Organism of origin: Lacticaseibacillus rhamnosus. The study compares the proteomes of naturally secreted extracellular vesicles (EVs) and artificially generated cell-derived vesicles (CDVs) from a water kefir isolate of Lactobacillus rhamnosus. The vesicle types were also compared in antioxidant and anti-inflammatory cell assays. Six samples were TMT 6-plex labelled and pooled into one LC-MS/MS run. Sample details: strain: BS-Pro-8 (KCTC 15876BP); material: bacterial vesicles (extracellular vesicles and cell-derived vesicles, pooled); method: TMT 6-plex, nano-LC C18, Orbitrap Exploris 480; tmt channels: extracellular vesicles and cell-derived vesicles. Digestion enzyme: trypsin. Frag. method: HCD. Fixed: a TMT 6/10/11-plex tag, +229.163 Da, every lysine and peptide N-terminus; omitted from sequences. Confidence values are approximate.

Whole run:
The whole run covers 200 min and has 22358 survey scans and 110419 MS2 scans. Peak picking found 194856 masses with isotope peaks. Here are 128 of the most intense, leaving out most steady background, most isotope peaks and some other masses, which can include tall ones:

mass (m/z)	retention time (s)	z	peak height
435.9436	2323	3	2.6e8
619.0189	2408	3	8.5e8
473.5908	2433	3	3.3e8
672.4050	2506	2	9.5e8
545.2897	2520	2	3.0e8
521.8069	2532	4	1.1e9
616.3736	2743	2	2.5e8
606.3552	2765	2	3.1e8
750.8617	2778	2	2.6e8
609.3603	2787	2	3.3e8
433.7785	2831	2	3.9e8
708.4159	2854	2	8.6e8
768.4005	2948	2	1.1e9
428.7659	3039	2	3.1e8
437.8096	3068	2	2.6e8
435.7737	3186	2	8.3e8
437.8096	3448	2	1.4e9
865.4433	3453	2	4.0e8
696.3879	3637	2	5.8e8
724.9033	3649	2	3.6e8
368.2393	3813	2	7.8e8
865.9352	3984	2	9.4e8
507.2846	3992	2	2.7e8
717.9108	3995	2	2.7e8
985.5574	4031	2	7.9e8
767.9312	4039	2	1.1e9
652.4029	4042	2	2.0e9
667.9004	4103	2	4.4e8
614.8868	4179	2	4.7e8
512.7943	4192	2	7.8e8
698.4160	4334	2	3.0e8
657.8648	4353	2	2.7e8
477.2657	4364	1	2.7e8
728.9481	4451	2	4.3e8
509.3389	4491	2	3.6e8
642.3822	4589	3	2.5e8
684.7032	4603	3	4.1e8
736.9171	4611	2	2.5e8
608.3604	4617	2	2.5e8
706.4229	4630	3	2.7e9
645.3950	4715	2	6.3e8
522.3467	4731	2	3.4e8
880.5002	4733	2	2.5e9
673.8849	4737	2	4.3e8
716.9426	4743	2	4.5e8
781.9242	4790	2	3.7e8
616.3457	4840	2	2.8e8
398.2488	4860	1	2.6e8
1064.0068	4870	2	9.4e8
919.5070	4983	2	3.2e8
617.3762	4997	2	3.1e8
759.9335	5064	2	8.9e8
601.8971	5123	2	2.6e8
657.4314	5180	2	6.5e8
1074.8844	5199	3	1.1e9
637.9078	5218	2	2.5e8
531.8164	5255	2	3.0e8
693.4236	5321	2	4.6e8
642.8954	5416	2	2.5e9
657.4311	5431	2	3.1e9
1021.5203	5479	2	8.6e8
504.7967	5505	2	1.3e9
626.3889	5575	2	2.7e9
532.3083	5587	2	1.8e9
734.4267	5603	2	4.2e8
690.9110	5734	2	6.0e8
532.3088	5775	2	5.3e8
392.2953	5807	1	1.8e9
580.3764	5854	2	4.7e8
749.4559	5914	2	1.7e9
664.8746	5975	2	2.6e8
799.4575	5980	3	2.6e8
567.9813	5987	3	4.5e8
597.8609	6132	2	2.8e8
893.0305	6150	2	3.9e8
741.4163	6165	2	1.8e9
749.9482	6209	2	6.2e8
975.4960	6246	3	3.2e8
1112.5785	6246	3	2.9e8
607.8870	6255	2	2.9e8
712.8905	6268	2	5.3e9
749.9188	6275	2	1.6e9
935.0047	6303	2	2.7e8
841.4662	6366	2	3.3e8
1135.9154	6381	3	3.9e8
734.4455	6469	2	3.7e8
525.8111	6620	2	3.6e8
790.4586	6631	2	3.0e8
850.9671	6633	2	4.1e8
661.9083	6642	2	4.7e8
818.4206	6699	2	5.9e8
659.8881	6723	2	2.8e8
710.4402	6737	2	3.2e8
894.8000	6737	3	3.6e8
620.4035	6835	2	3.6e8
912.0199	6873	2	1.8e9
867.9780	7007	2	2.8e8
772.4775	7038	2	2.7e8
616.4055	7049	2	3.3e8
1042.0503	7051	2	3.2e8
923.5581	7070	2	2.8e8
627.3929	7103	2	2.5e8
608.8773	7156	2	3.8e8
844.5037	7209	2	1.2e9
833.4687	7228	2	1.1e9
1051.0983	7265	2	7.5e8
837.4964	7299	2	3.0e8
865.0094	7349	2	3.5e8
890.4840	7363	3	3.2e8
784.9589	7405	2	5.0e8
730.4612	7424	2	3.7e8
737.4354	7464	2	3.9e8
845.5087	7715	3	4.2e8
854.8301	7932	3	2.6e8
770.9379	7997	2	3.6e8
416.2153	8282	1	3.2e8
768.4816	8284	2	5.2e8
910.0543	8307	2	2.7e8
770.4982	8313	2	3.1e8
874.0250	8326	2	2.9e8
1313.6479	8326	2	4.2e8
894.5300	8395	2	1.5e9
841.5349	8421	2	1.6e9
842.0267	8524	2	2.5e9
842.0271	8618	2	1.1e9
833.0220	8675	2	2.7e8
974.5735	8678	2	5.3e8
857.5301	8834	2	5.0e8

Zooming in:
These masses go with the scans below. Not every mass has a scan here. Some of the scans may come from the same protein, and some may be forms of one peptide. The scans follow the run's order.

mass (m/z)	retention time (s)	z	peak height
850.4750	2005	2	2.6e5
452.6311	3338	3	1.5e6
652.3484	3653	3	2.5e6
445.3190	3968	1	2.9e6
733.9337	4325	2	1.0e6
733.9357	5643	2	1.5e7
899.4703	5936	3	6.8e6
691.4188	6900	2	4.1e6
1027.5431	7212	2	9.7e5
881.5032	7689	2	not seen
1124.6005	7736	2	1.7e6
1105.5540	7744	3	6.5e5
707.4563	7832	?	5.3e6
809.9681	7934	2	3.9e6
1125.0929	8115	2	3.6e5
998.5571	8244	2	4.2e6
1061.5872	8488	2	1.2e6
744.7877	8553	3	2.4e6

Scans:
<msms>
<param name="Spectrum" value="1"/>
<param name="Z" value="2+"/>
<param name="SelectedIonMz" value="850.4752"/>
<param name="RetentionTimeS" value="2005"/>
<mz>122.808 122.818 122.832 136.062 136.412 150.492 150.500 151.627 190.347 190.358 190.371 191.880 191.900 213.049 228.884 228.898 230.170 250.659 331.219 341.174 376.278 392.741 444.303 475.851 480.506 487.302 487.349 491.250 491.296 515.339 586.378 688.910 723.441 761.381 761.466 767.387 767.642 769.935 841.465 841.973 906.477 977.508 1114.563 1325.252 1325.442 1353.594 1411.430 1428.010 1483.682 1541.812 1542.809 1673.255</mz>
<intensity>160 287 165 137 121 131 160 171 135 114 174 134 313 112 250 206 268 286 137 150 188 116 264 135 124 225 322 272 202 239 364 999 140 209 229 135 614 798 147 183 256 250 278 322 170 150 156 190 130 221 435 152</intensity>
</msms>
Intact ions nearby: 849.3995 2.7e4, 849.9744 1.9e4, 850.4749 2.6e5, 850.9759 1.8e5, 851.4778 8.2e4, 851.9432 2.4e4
Annotation: 230.17: intact tag, 331.22: b1, 376.28: y1, 444.30: b2, 487.30: y3-NH3, 487.35: a3, 515.34: b3, 586.38: b4, 723.44: b5, 841.47: precursor-H2O++, 841.97: precursor-NH3++, 906.48: y7, 977.51: y8, 1114.56: y9
Top candidate: TIAAHAGEESGAK (almost certain)
Protein: N-acetylglucosamine-6-phosphate deacetylase (nagA, A0AAP8J066)

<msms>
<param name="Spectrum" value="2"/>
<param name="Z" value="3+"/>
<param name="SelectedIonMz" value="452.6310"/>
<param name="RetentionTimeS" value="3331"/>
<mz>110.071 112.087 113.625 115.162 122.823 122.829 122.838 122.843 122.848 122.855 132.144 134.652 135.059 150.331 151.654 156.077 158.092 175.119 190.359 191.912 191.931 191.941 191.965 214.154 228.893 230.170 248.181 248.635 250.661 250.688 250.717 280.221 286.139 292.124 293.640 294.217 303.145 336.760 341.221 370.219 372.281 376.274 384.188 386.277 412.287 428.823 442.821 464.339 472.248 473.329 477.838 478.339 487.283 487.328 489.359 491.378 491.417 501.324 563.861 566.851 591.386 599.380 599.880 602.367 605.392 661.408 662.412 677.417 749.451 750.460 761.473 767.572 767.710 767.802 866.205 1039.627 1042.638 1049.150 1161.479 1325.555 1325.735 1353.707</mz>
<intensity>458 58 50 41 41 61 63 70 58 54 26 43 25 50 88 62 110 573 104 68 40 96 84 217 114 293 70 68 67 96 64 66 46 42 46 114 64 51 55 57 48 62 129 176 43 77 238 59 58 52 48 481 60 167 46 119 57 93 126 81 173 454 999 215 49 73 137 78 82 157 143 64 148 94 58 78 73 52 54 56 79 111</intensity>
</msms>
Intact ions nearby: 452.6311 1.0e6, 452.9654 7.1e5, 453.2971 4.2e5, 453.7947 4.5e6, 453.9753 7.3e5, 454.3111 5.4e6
Annotation: 112.09: immonium R-NH3, 158.09: y1-NH3, 175.12: y1, 230.17: intact tag, 294.22: b1++, 384.19: y3-NH3, 386.28: b3++, 442.82: b4++, 472.25: y4, 478.34: b5++, 591.39: b7++
Top candidate: KIAIAPER (about even)
Protein: N-acetylglucosamine-6-phosphate deacetylase (nagA, A0AAP8J066), if the peptide is right

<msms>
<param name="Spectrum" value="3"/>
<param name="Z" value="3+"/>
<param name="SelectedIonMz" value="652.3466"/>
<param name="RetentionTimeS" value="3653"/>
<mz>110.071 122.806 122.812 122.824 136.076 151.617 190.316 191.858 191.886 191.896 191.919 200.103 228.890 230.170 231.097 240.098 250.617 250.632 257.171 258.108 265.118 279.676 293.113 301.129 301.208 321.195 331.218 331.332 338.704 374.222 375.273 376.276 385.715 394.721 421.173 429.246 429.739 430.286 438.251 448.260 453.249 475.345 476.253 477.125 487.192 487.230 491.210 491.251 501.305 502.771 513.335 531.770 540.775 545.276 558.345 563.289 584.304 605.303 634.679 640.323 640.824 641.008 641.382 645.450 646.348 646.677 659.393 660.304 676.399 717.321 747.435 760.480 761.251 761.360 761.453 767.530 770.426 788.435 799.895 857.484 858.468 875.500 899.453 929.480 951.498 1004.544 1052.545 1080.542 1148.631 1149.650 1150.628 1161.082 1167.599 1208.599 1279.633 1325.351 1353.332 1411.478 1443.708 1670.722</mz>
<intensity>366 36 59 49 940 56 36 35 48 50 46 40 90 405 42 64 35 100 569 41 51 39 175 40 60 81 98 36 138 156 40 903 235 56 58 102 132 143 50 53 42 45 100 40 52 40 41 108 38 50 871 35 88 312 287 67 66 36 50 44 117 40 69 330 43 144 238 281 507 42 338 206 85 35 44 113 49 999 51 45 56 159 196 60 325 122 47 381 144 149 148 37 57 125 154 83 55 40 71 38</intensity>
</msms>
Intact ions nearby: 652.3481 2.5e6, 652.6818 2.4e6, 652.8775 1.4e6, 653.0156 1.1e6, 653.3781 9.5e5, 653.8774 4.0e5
Annotation: 110.07: immonium H, 136.08: immonium Y, 200.10: QA internal, 230.17: intact tag, 231.10: TE internal, 240.10: EQ-H2O internal, 257.17: y2++, 258.11: EQ internal, 265.12: EY-CO internal, 293.11: EY internal, 301.13: YH internal, 331.22: b1, 338.70: y3++, 374.22: y4++, 376.28: y1, 421.17: YEQ internal, 429.74: y5-NH3++, 430.29: b2, 438.25: y5++, 502.77: y6++, 513.34: y2, 558.35: b3, 584.30: y7++, 641.38: b4-H2O, 646.35: precursor-H2O+++, 646.68: precursor-NH3+++, 659.39: b4, 676.40: y3, 747.44: y4, 770.43: b5-H2O, 788.44: b5, 858.47: y5-NH3, 875.50: y5, 951.50: b6, 1004.54: y6, 1052.55: a7, 1080.54: b7, 1167.60: y7, 1208.60: b8, 1279.63: b9
Top candidate: TVQTEYEQAYHK (almost certain)
Protein: Uncharacterized protein (BWR10_09045, A0A2A5L4I5)

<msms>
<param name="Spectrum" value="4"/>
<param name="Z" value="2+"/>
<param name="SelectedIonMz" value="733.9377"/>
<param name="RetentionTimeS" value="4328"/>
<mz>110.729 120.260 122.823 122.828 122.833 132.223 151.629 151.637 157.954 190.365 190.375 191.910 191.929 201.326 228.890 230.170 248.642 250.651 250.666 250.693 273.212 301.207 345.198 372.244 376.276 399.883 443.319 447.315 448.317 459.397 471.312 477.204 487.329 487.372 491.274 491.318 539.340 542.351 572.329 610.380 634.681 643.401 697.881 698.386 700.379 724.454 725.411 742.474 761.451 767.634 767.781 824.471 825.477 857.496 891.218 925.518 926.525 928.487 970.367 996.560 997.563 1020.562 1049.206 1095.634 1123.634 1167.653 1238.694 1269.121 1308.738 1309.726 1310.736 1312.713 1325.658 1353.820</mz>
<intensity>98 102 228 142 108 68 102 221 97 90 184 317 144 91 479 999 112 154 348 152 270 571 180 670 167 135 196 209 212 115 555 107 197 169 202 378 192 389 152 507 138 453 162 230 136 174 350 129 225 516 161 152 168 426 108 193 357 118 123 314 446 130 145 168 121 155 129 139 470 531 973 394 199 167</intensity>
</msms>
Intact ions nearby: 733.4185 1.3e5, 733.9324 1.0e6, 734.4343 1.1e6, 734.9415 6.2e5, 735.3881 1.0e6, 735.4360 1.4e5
Annotation: 230.17: intact tag, 376.28: y1, 443.32: a2, 471.31: b2, 542.35: b3, 643.40: b4, 824.47: y5, 925.52: y6, 996.56: y7
Top candidate: LQATYLDGK (highly likely)
Protein: N-acetylglucosamine-6-phosphate deacetylase (nagA, A0AAP8J066)

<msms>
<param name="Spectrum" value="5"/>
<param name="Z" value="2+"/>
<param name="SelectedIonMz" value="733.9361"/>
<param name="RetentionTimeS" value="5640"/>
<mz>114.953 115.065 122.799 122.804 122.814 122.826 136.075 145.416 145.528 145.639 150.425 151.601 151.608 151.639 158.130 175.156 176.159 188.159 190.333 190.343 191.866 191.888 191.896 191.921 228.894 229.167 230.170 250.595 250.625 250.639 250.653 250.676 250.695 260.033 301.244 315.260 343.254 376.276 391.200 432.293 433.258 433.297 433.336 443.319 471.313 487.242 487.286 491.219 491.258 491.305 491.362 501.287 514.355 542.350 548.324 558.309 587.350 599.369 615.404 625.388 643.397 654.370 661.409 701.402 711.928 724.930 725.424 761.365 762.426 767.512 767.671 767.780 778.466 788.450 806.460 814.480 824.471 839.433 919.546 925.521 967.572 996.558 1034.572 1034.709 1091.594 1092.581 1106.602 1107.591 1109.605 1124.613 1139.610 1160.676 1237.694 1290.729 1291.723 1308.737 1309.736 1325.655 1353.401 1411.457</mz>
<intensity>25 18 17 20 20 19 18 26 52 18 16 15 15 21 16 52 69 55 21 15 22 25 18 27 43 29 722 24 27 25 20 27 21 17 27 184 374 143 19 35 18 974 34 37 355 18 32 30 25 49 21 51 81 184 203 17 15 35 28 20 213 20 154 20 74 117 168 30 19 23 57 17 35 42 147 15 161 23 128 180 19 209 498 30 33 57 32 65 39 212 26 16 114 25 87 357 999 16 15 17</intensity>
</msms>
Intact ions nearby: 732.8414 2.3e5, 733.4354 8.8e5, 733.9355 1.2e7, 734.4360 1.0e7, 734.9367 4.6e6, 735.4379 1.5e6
Same precursor as scan 4, but 22 min later. Shared peaks include scan 4's b2, b3, b4, y1, y5, y6 and y7.
Annotation: 136.08: immonium Y, 230.17: intact tag, 315.26: a1, 343.25: b1, 376.28: y1, 433.30: y2, 443.32: a2, 471.31: b2, 514.36: a3, 542.35: b3, 548.32: y3, 615.40: a4, 625.39: b4-H2O, 643.40: b4, 661.41: y4, 724.93: precursor-H2O++, 725.42: precursor-NH3++, 778.47: a5, 788.45: b5-H2O, 806.46: b5, 824.47: y5, 919.55: b6, 925.52: y6, 996.56: y7, 1034.57: b7, 1091.59: b8, 1106.60: y8-H2O, 1107.59: y8-NH3, 1124.61: y8
Top candidate: LQATYLDGK (almost certain)
Protein: N-acetylglucosamine-6-phosphate deacetylase (nagA, A0AAP8J066)
Further peaks fit a co-eluting peptide: VGDTVLYDK [z=2] - 491.31: y2, 501.29: b3, 654.37: y3, 701.40: b5, 967.57: y6, 1092.58: b8, 1139.61: y8

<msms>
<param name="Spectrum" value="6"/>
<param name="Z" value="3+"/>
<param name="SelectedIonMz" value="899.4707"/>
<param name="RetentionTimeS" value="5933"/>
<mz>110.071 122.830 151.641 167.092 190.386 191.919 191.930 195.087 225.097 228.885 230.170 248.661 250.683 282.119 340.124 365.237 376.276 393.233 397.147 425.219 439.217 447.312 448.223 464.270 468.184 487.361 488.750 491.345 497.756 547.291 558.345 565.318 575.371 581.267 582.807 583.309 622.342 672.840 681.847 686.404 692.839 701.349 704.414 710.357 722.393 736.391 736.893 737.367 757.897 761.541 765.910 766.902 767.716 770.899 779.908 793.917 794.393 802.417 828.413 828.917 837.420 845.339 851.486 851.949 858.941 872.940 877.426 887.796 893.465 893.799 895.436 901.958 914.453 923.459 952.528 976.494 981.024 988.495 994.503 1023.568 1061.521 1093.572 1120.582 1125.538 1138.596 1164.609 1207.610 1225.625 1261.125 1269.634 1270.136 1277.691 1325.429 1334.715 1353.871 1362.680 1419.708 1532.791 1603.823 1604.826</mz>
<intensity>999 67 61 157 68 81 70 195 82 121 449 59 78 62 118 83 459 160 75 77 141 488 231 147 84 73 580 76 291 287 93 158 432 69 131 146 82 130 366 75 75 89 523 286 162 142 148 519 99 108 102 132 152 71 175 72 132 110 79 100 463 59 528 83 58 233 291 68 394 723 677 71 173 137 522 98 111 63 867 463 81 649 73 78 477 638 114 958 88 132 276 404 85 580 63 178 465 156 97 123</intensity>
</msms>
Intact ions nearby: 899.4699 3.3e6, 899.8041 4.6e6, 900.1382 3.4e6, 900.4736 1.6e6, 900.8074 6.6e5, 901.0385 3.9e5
Annotation: 110.07: immonium H, 167.09: GH-CO internal, 195.09: GH internal, 225.10: HS internal, 230.17: intact tag, 282.12: GHS internal, 340.12: HSD internal, 365.24: a1, 376.28: y1, 393.23: b1, 397.15: GHSD internal, 447.31: y2, 464.27: b2, 558.35: y3-NH3, 565.32: b3, 575.37: y3, 622.34: b4, 672.84: y10-H2O++, 681.85: y10++, 686.40: y4-H2O, 701.35: y11-H2O++, 704.41: y4, 710.36: y11++, 736.39: b13++, 736.89: b13++ M+1, 737.37: b5, 757.90: y12-H2O++, 766.90: y12++, 770.90: b14-H2O++, 779.91: b14++, 794.39: b6, 802.42: y13++, 828.41: b15-H2O++, 828.92: b15-H2O++ M+1, 837.42: b15++, 851.49: y5, 851.95: y14++, 872.94: b16++, 877.43: b7-H2O, 893.47: precursor-H2O+++, 893.80: precursor-NH3+++, 895.44: b7, 914.45: b17-H2O++, 923.46: b17++, 952.53: y6, 976.49: b8-H2O, 994.50: b8, 1023.57: y7, 1061.52: b19++, 1093.57: b9, 1120.58: y8-H2O, 1125.54: b20++, 1138.60: y8, 1164.61: b10, 1207.61: y9-H2O, 1225.63: y9, 1277.69: b11, 1334.72: b12, 1362.68: y10, 1419.71: y11, 1532.79: y12, 1603.82: y13, 1604.83: y13 M+1
Top candidate: YATGDGTVVALGHSDATFEQAK (almost certain)
Protein: N-acetylglucosamine-6-phosphate deacetylase (nagA, A0AAP8J066)

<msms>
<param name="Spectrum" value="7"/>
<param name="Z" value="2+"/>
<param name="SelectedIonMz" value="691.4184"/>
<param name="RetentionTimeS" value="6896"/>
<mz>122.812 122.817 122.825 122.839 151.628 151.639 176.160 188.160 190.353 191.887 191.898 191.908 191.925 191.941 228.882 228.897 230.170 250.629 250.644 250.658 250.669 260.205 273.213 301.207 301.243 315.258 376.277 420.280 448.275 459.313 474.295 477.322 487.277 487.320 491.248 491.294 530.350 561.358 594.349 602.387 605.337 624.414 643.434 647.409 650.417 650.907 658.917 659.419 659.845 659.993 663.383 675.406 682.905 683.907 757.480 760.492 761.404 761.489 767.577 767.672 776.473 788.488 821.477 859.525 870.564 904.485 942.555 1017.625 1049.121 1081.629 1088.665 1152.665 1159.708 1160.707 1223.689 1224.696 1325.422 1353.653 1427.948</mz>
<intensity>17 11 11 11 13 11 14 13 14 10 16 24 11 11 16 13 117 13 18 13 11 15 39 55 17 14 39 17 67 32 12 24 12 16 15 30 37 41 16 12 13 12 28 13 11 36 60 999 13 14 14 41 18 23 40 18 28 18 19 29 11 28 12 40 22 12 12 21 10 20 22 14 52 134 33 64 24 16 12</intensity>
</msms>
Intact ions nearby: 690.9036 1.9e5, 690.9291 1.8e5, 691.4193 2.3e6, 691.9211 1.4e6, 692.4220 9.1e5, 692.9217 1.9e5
Annotation: 230.17: intact tag, 273.21: a1, 301.21: b1, 376.28: y1, 420.28: a2, 448.28: b2, 459.31: y2-CH4SO, 530.35: y3-CH4SO, 561.36: b3, 594.35: y3, 643.43: y4-CH4SO, 647.41: a4, 659.42: precursor-CH4SO++, 675.41: b4, 682.91: precursor-NH3++, 757.48: y5-CH4SO, 760.49: a5, 788.49: b5, 821.48: y5, 859.53: b6, 870.56: y6-CH4SO, 1017.63: y7-CH4SO, 1081.63: y7
Top candidate: AFLNLAM[Oxidation]K (highly likely)
Protein: Uncharacterized protein (BWR10_09045, A0A2A5L4I5)

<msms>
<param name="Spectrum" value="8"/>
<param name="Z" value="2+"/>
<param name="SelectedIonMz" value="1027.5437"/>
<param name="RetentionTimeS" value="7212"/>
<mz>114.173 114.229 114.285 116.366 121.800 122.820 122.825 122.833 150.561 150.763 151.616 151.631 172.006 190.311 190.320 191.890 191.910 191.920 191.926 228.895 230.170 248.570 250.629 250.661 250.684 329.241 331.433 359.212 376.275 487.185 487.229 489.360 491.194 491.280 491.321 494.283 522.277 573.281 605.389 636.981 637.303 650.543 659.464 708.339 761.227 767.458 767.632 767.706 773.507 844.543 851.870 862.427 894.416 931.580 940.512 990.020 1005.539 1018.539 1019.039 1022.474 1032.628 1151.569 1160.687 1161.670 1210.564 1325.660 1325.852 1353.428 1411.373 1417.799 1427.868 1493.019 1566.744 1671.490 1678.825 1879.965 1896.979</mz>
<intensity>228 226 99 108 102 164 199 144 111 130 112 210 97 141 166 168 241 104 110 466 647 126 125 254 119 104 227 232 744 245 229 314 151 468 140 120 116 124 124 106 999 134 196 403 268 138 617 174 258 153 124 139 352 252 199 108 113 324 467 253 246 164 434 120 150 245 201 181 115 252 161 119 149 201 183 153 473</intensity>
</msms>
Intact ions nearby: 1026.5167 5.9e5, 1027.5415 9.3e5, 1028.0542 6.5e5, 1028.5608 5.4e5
Annotation: 230.17: intact tag, 359.21: b1, 376.28: y1, 487.23: AWQT internal, 489.36: y2, 494.28: a2, 522.28: b2, 637.30: b3, 659.46: y4, 708.34: b4, 773.51: y5, 844.54: y6, 894.42: b5, 931.58: y7, 1018.54: precursor-H2O++, 1019.04: precursor-NH3++, 1022.47: b6, 1032.63: y8, 1160.69: y9, 1210.56: b8, 1417.80: y11, 1678.83: b13
Top candidate: EYDAWQTSANGLLK (highly likely)
Protein: a variant or close relative of N-acetylglucosamine-6-phosphate deacetylase (nagA, A0AAP8J066)

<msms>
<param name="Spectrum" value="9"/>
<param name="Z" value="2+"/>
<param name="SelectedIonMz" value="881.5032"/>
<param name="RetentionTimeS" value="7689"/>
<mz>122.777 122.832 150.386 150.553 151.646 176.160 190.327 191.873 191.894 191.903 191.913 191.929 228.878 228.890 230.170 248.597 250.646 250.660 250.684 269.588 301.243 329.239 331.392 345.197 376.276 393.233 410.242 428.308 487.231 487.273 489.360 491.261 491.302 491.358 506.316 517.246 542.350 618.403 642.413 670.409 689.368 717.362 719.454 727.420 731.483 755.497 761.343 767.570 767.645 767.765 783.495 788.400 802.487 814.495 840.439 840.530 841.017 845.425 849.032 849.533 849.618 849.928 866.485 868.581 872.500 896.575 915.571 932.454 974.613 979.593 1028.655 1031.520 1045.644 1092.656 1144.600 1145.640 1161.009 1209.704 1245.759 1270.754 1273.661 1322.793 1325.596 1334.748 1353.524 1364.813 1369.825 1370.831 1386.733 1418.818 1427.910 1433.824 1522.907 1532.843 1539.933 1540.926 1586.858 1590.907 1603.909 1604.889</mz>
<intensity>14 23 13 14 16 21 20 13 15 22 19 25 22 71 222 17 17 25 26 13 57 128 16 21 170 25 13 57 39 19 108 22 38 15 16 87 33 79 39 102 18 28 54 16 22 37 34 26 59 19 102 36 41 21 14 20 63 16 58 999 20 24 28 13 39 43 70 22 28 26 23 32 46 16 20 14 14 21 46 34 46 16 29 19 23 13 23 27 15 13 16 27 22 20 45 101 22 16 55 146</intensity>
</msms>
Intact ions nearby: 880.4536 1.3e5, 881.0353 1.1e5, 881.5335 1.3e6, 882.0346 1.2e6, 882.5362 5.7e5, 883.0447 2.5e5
Annotation: 230.17: intact tag, 345.20: b1, 376.28: y1, 489.36: y2, 517.25: b3, 618.40: y3, 689.37: a5, 717.36: b5, 731.48: y4, 788.40: b6, 845.43: b7, 872.50: precursor-H2O++, 932.45: b8, 974.61: y7, 1031.52: b9, 1045.64: y8, 1144.60: b10, 1245.76: y10, 1386.73: b12
Top candidate: DGDSLAGSVLELK (almost certain)
Protein: N-acetylglucosamine-6-phosphate deacetylase (nagA, A0AAP8J066)

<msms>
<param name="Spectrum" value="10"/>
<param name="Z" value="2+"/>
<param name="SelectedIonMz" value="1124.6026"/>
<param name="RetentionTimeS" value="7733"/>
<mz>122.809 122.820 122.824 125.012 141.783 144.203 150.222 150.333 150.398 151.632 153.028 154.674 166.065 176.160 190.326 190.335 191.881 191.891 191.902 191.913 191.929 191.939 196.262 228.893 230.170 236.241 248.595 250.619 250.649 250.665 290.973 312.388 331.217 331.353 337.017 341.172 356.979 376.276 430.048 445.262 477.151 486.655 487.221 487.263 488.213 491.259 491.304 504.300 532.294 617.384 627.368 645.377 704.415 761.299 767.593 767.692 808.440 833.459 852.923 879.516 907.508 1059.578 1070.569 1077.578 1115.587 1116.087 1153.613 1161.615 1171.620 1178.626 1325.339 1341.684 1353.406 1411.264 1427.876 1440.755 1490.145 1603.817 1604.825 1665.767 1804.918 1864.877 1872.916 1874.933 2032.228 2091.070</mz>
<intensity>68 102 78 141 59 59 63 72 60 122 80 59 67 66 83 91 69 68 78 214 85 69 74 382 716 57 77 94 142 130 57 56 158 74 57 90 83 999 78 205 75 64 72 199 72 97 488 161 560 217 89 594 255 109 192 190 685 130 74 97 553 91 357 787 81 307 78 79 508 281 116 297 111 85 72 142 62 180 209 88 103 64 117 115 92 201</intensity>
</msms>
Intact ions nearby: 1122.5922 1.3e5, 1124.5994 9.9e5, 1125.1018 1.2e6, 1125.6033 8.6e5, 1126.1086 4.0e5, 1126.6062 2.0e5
Annotation: 230.17: intact tag, 331.22: b1, 376.28: y1, 445.26: b2, 488.21: PFEN internal, 491.30: y2, 504.30: a3, 532.29: b3, 617.38: a4, 627.37: b4-H2O, 645.38: b4, 704.42: y4, 808.44: b5, 833.46: y5, 879.52: a6, 907.51: b6, 1059.58: y7-H2O, 1070.57: b7, 1077.58: y7, 1115.59: precursor-H2O++, 1116.09: precursor-NH3++, 1153.61: b8-H2O, 1171.62: b8, 1178.63: y8, 1341.68: y9, 1440.76: y10, 1603.82: y11, 1604.83: y11 M+1, 1872.92: b14
Top candidate: TNSIYVYTPFENVDK (almost certain)
Protein: Uncharacterized protein (BWR10_09045, A0A2A5L4I5)

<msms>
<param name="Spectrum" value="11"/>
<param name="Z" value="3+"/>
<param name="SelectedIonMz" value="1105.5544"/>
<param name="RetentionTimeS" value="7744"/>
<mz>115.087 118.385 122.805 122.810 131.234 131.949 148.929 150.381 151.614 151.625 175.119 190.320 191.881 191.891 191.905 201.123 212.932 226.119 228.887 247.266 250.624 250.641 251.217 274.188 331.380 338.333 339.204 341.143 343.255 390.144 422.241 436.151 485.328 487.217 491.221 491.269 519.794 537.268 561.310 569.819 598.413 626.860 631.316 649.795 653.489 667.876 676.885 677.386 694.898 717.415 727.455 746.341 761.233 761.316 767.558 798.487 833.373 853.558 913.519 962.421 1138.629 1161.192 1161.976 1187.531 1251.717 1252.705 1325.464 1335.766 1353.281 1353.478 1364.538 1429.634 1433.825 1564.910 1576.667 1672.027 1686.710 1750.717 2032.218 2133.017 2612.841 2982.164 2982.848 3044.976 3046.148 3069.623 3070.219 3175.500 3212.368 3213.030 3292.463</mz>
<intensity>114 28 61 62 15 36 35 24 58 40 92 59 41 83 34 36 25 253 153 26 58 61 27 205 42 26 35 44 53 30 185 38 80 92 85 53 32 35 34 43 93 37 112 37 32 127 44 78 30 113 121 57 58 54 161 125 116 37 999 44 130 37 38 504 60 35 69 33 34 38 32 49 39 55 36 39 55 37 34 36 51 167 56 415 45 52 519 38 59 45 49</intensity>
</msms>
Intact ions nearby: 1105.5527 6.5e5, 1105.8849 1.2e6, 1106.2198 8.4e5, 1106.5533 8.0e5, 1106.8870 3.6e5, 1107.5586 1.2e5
Annotation: 175.12: y1, 274.19: y2, 339.20: PQL internal, 341.14: DPQ internal, 343.26: b1, 390.14: M[Oxidation]NQ internal, 436.15: SSM[Oxidation]N internal, 485.33: b3, 598.41: b4, 631.32: y5, 727.46: b5, 746.34: y6, 798.49: b6, 833.37: y7, 913.52: b7, 962.42: y8, 1138.63: b9, 1187.53: y10, 1251.72: b10, 1429.63: y12, 1433.83: b12-H2O, 1564.91: b13, 1576.67: y13, 1750.72: y15
Top candidate: LAAIEADPQLTVLSSM[Oxidation]NQPQESDQNDVR (almost certain)
Protein: Uncharacterized protein (BWR10_09045, A0A2A5L4I5)

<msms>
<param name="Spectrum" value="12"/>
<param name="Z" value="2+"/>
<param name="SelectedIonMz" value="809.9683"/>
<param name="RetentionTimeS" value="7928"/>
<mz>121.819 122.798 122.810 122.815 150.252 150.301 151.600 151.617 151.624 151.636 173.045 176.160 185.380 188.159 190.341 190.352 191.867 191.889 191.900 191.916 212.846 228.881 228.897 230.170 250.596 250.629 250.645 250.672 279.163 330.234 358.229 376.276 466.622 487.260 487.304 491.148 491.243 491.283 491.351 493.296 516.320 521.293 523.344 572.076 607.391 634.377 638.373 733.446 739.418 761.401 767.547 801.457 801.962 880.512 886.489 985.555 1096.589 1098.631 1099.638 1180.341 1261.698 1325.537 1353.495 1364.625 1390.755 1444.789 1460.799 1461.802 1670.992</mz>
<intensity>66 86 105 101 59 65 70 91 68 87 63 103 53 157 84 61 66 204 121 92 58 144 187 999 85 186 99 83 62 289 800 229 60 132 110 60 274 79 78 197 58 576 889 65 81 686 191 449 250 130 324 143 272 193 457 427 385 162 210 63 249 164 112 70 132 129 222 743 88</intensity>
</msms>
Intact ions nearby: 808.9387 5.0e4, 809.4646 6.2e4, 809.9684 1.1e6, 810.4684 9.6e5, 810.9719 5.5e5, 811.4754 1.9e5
Annotation: 230.17: intact tag, 330.23: a1, 358.23: b1, 376.28: y1, 493.30: a2, 521.29: b2, 523.34: y2, 634.38: b3, 638.37: y3, 733.45: b4, 739.42: y4, 801.46: precursor-NH3++, 801.96: precursor-NH3++ M+1, 880.51: b5, 886.49: y5, 985.56: y6, 1096.59: b7, 1098.63: y7, 1099.64: y7 M+1, 1261.70: y8
Top candidate: QYIVFTDFK (almost certain)
Protein: Uncharacterized protein (BWR10_09045, A0A2A5L4I5)

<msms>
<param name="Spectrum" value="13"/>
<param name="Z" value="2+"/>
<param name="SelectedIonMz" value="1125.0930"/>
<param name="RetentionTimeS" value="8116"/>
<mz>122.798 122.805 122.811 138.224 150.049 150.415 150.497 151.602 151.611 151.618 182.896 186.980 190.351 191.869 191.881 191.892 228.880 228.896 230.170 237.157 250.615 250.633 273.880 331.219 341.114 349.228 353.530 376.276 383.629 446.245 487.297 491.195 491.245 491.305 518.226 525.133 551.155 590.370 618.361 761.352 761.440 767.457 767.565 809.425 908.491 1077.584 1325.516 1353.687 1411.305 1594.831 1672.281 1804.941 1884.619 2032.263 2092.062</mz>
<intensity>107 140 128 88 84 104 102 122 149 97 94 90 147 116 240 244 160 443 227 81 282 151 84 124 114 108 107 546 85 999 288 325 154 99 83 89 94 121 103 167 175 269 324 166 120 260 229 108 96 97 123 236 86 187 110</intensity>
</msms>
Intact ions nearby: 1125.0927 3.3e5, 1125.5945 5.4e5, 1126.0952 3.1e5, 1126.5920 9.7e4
Compared with scan 10, this peptide measures about 0.98 Da heavier. The peaks in common include that scan's b1, y1, y2 and y7. Shifted by that mass: that scan's b2 to 446.25, b5 to 809.43, b6 to 908.49.
Annotation: 230.17: intact tag, 331.22: b1, 376.28: y1, 446.25: b2, 491.31: y2, 590.37: y3, 809.43: b5, 908.49: b6, 1077.58: y7
Top candidate: TN[Deamidated]SIYVYTPFENVDK (almost certain)
Protein: Uncharacterized protein (BWR10_09045, A0A2A5L4I5)

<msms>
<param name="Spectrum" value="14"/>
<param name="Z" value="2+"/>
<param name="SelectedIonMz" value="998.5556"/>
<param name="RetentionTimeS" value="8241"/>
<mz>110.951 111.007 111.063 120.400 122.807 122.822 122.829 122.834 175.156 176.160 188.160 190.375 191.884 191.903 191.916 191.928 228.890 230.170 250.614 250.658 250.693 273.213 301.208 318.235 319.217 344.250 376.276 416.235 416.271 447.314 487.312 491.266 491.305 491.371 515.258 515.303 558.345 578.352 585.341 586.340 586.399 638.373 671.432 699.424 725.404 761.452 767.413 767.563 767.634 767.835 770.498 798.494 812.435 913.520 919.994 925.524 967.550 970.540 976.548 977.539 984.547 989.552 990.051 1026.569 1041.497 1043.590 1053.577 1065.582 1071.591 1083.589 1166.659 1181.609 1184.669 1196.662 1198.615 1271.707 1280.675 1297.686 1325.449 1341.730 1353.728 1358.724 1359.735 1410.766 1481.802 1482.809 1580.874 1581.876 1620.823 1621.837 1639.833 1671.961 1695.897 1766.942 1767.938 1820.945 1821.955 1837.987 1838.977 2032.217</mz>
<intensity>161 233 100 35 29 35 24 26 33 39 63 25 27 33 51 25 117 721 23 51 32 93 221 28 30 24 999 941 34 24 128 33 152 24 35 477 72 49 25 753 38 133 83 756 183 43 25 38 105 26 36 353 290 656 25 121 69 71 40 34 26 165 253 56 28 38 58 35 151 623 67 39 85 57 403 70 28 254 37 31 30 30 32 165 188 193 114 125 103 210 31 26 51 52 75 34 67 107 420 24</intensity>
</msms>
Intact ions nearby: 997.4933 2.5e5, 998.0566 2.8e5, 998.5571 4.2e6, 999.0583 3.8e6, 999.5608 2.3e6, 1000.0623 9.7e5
Annotation: 230.17: intact tag, 273.21: a1, 301.21: b1, 376.28: y1, 416.24: b2, 487.31: a3, 491.31: y2, 515.30: b3, 558.35: a4, 586.34: b4, 638.37: y3, 671.43: a5, 699.42: b5, 725.40: y4, 770.50: a6, 798.49: b6, 812.44: y5, 913.52: b7, 925.52: y6, 970.54: b8, 989.55: precursor-H2O++, 990.05: precursor-NH3++, 1026.57: y7, 1043.59: a9, 1053.58: b9-H2O, 1065.58: y8-H2O, 1071.59: b9, 1083.59: y8, 1166.66: b10-H2O, 1184.67: b10, 1198.62: y9, 1271.71: b11, 1297.69: y10, 1410.77: y11, 1481.80: y12, 1482.81: y12 M+1, 1580.87: y13, 1581.88: y13 M+1, 1620.82: b14, 1695.90: y14
Top candidate: ADVALVDGTISSFDK (almost certain)
Protein: Uncharacterized protein (BWR10_09045, A0A2A5L4I5)

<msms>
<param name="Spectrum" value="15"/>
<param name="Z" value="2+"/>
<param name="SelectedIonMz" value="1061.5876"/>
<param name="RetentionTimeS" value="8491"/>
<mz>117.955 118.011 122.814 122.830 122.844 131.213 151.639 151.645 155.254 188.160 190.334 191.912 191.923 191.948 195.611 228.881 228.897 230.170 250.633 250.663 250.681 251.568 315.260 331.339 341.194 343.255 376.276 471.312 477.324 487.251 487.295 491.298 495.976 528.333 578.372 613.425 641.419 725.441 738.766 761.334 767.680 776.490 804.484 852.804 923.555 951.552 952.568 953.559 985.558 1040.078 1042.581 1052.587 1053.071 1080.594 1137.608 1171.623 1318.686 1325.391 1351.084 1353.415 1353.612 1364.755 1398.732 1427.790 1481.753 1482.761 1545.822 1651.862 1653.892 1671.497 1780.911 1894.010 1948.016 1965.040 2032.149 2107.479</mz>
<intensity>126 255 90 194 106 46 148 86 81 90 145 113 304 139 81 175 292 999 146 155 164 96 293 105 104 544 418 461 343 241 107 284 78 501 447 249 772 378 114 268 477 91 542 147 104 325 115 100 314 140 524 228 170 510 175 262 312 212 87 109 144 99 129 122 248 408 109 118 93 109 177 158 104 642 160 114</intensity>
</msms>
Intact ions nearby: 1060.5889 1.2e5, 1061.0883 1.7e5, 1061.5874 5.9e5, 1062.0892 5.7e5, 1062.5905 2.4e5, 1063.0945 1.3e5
Annotation: 230.17: intact tag, 315.26: a1, 343.26: b1, 376.28: y1, 471.31: b2, 477.32: y2, 528.33: b3, 578.37: y3, 613.43: a4, 641.42: b4, 725.44: y4, 776.49: a5, 804.48: b5, 923.56: a6, 951.55: b6, 985.56: y6, 1042.58: y7, 1052.59: precursor-H2O++, 1053.07: precursor-NH3++, 1080.59: b7, 1137.61: b8, 1171.62: y8, 1318.69: y9, 1481.75: y10, 1482.76: y10 M+1, 1651.86: y12
Top candidate: IQGIYFEGPYFTTK (almost certain)
Protein: N-acetylglucosamine-6-phosphate deacetylase (nagA, A0AAP8J066)

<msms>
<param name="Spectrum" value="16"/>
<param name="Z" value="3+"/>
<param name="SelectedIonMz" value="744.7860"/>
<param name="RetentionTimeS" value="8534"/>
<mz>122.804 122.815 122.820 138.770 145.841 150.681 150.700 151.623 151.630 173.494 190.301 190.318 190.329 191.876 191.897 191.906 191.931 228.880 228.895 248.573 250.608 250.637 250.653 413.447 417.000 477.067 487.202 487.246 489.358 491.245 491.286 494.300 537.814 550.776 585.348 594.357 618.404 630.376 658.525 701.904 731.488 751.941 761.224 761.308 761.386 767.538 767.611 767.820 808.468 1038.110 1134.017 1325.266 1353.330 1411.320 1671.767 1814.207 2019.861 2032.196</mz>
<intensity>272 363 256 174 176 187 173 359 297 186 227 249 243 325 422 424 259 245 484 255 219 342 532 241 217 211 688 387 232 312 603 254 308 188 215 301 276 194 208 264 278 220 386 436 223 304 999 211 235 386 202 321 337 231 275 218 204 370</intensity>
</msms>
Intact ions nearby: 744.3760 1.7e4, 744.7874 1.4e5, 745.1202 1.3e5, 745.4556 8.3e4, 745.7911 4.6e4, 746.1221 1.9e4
Against scan 9, this peptide measures about 470.34 Da heavier. The peaks in common include scan 9's y2, y3 and y4.
Annotation: 489.36: y2, 494.30: b5++, 537.81: b6++, 585.35: b7-H2O++, 594.36: b7++, 618.40: y3, 701.90: b10++, 731.49: y4
Top candidate: LKDGDSLAGSVLELK (highly likely)
Protein: N-acetylglucosamine-6-phosphate deacetylase (nagA, A0AAP8J066)

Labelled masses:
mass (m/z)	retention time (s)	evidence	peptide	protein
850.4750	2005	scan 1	TIAAHAGEESGAK	nagA
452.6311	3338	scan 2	KIAIAPER (uncertain)	nagA, if the peptide is right
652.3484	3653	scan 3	TVQTEYEQAYHK	Uncharacterized protein (A0A2A5L4I5)
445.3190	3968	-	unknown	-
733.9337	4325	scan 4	LQATYLDGK	nagA
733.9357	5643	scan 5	LQATYLDGK	nagA
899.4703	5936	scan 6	YATGDGTVVALGHSDATFEQAK	nagA
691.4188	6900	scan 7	AFLNLAM[Oxidation]K	Uncharacterized protein (A0A2A5L4I5)
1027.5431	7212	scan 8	EYDAWQTSANGLLK	a variant or close relative of nagA
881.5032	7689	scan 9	DGDSLAGSVLELK	nagA
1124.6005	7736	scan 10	TNSIYVYTPFENVDK	Uncharacterized protein (A0A2A5L4I5)
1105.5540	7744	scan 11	LAAIEADPQLTVLSSM[Oxidation]NQPQESDQNDVR	Uncharacterized protein (A0A2A5L4I5)
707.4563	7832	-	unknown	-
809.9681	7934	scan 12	QYIVFTDFK	Uncharacterized protein (A0A2A5L4I5)
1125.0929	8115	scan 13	TN[Deamidated]SIYVYTPFENVDK	Uncharacterized protein (A0A2A5L4I5)
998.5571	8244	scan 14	ADVALVDGTISSFDK	Uncharacterized protein (A0A2A5L4I5)
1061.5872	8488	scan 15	IQGIYFEGPYFTTK	nagA
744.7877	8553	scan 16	LKDGDSLAGSVLELK	nagA

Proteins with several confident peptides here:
- Scans 1, 4, 5, 6, 8, 9, 15 and 16: 7 peptides of N-acetylglucosamine-6-phosphate deacetylase (nagA, A0AAP8J066) or of its close relatives. Scan 2 may belong here too.
- Scans 3, 7, 10, 11, 12, 13 and 14: 6 peptides of Uncharacterized protein (BWR10_09045, A0A2A5L4I5). These scans cover residues 2-13, 15-51, 59-73 and 127-149 of its 183 residues.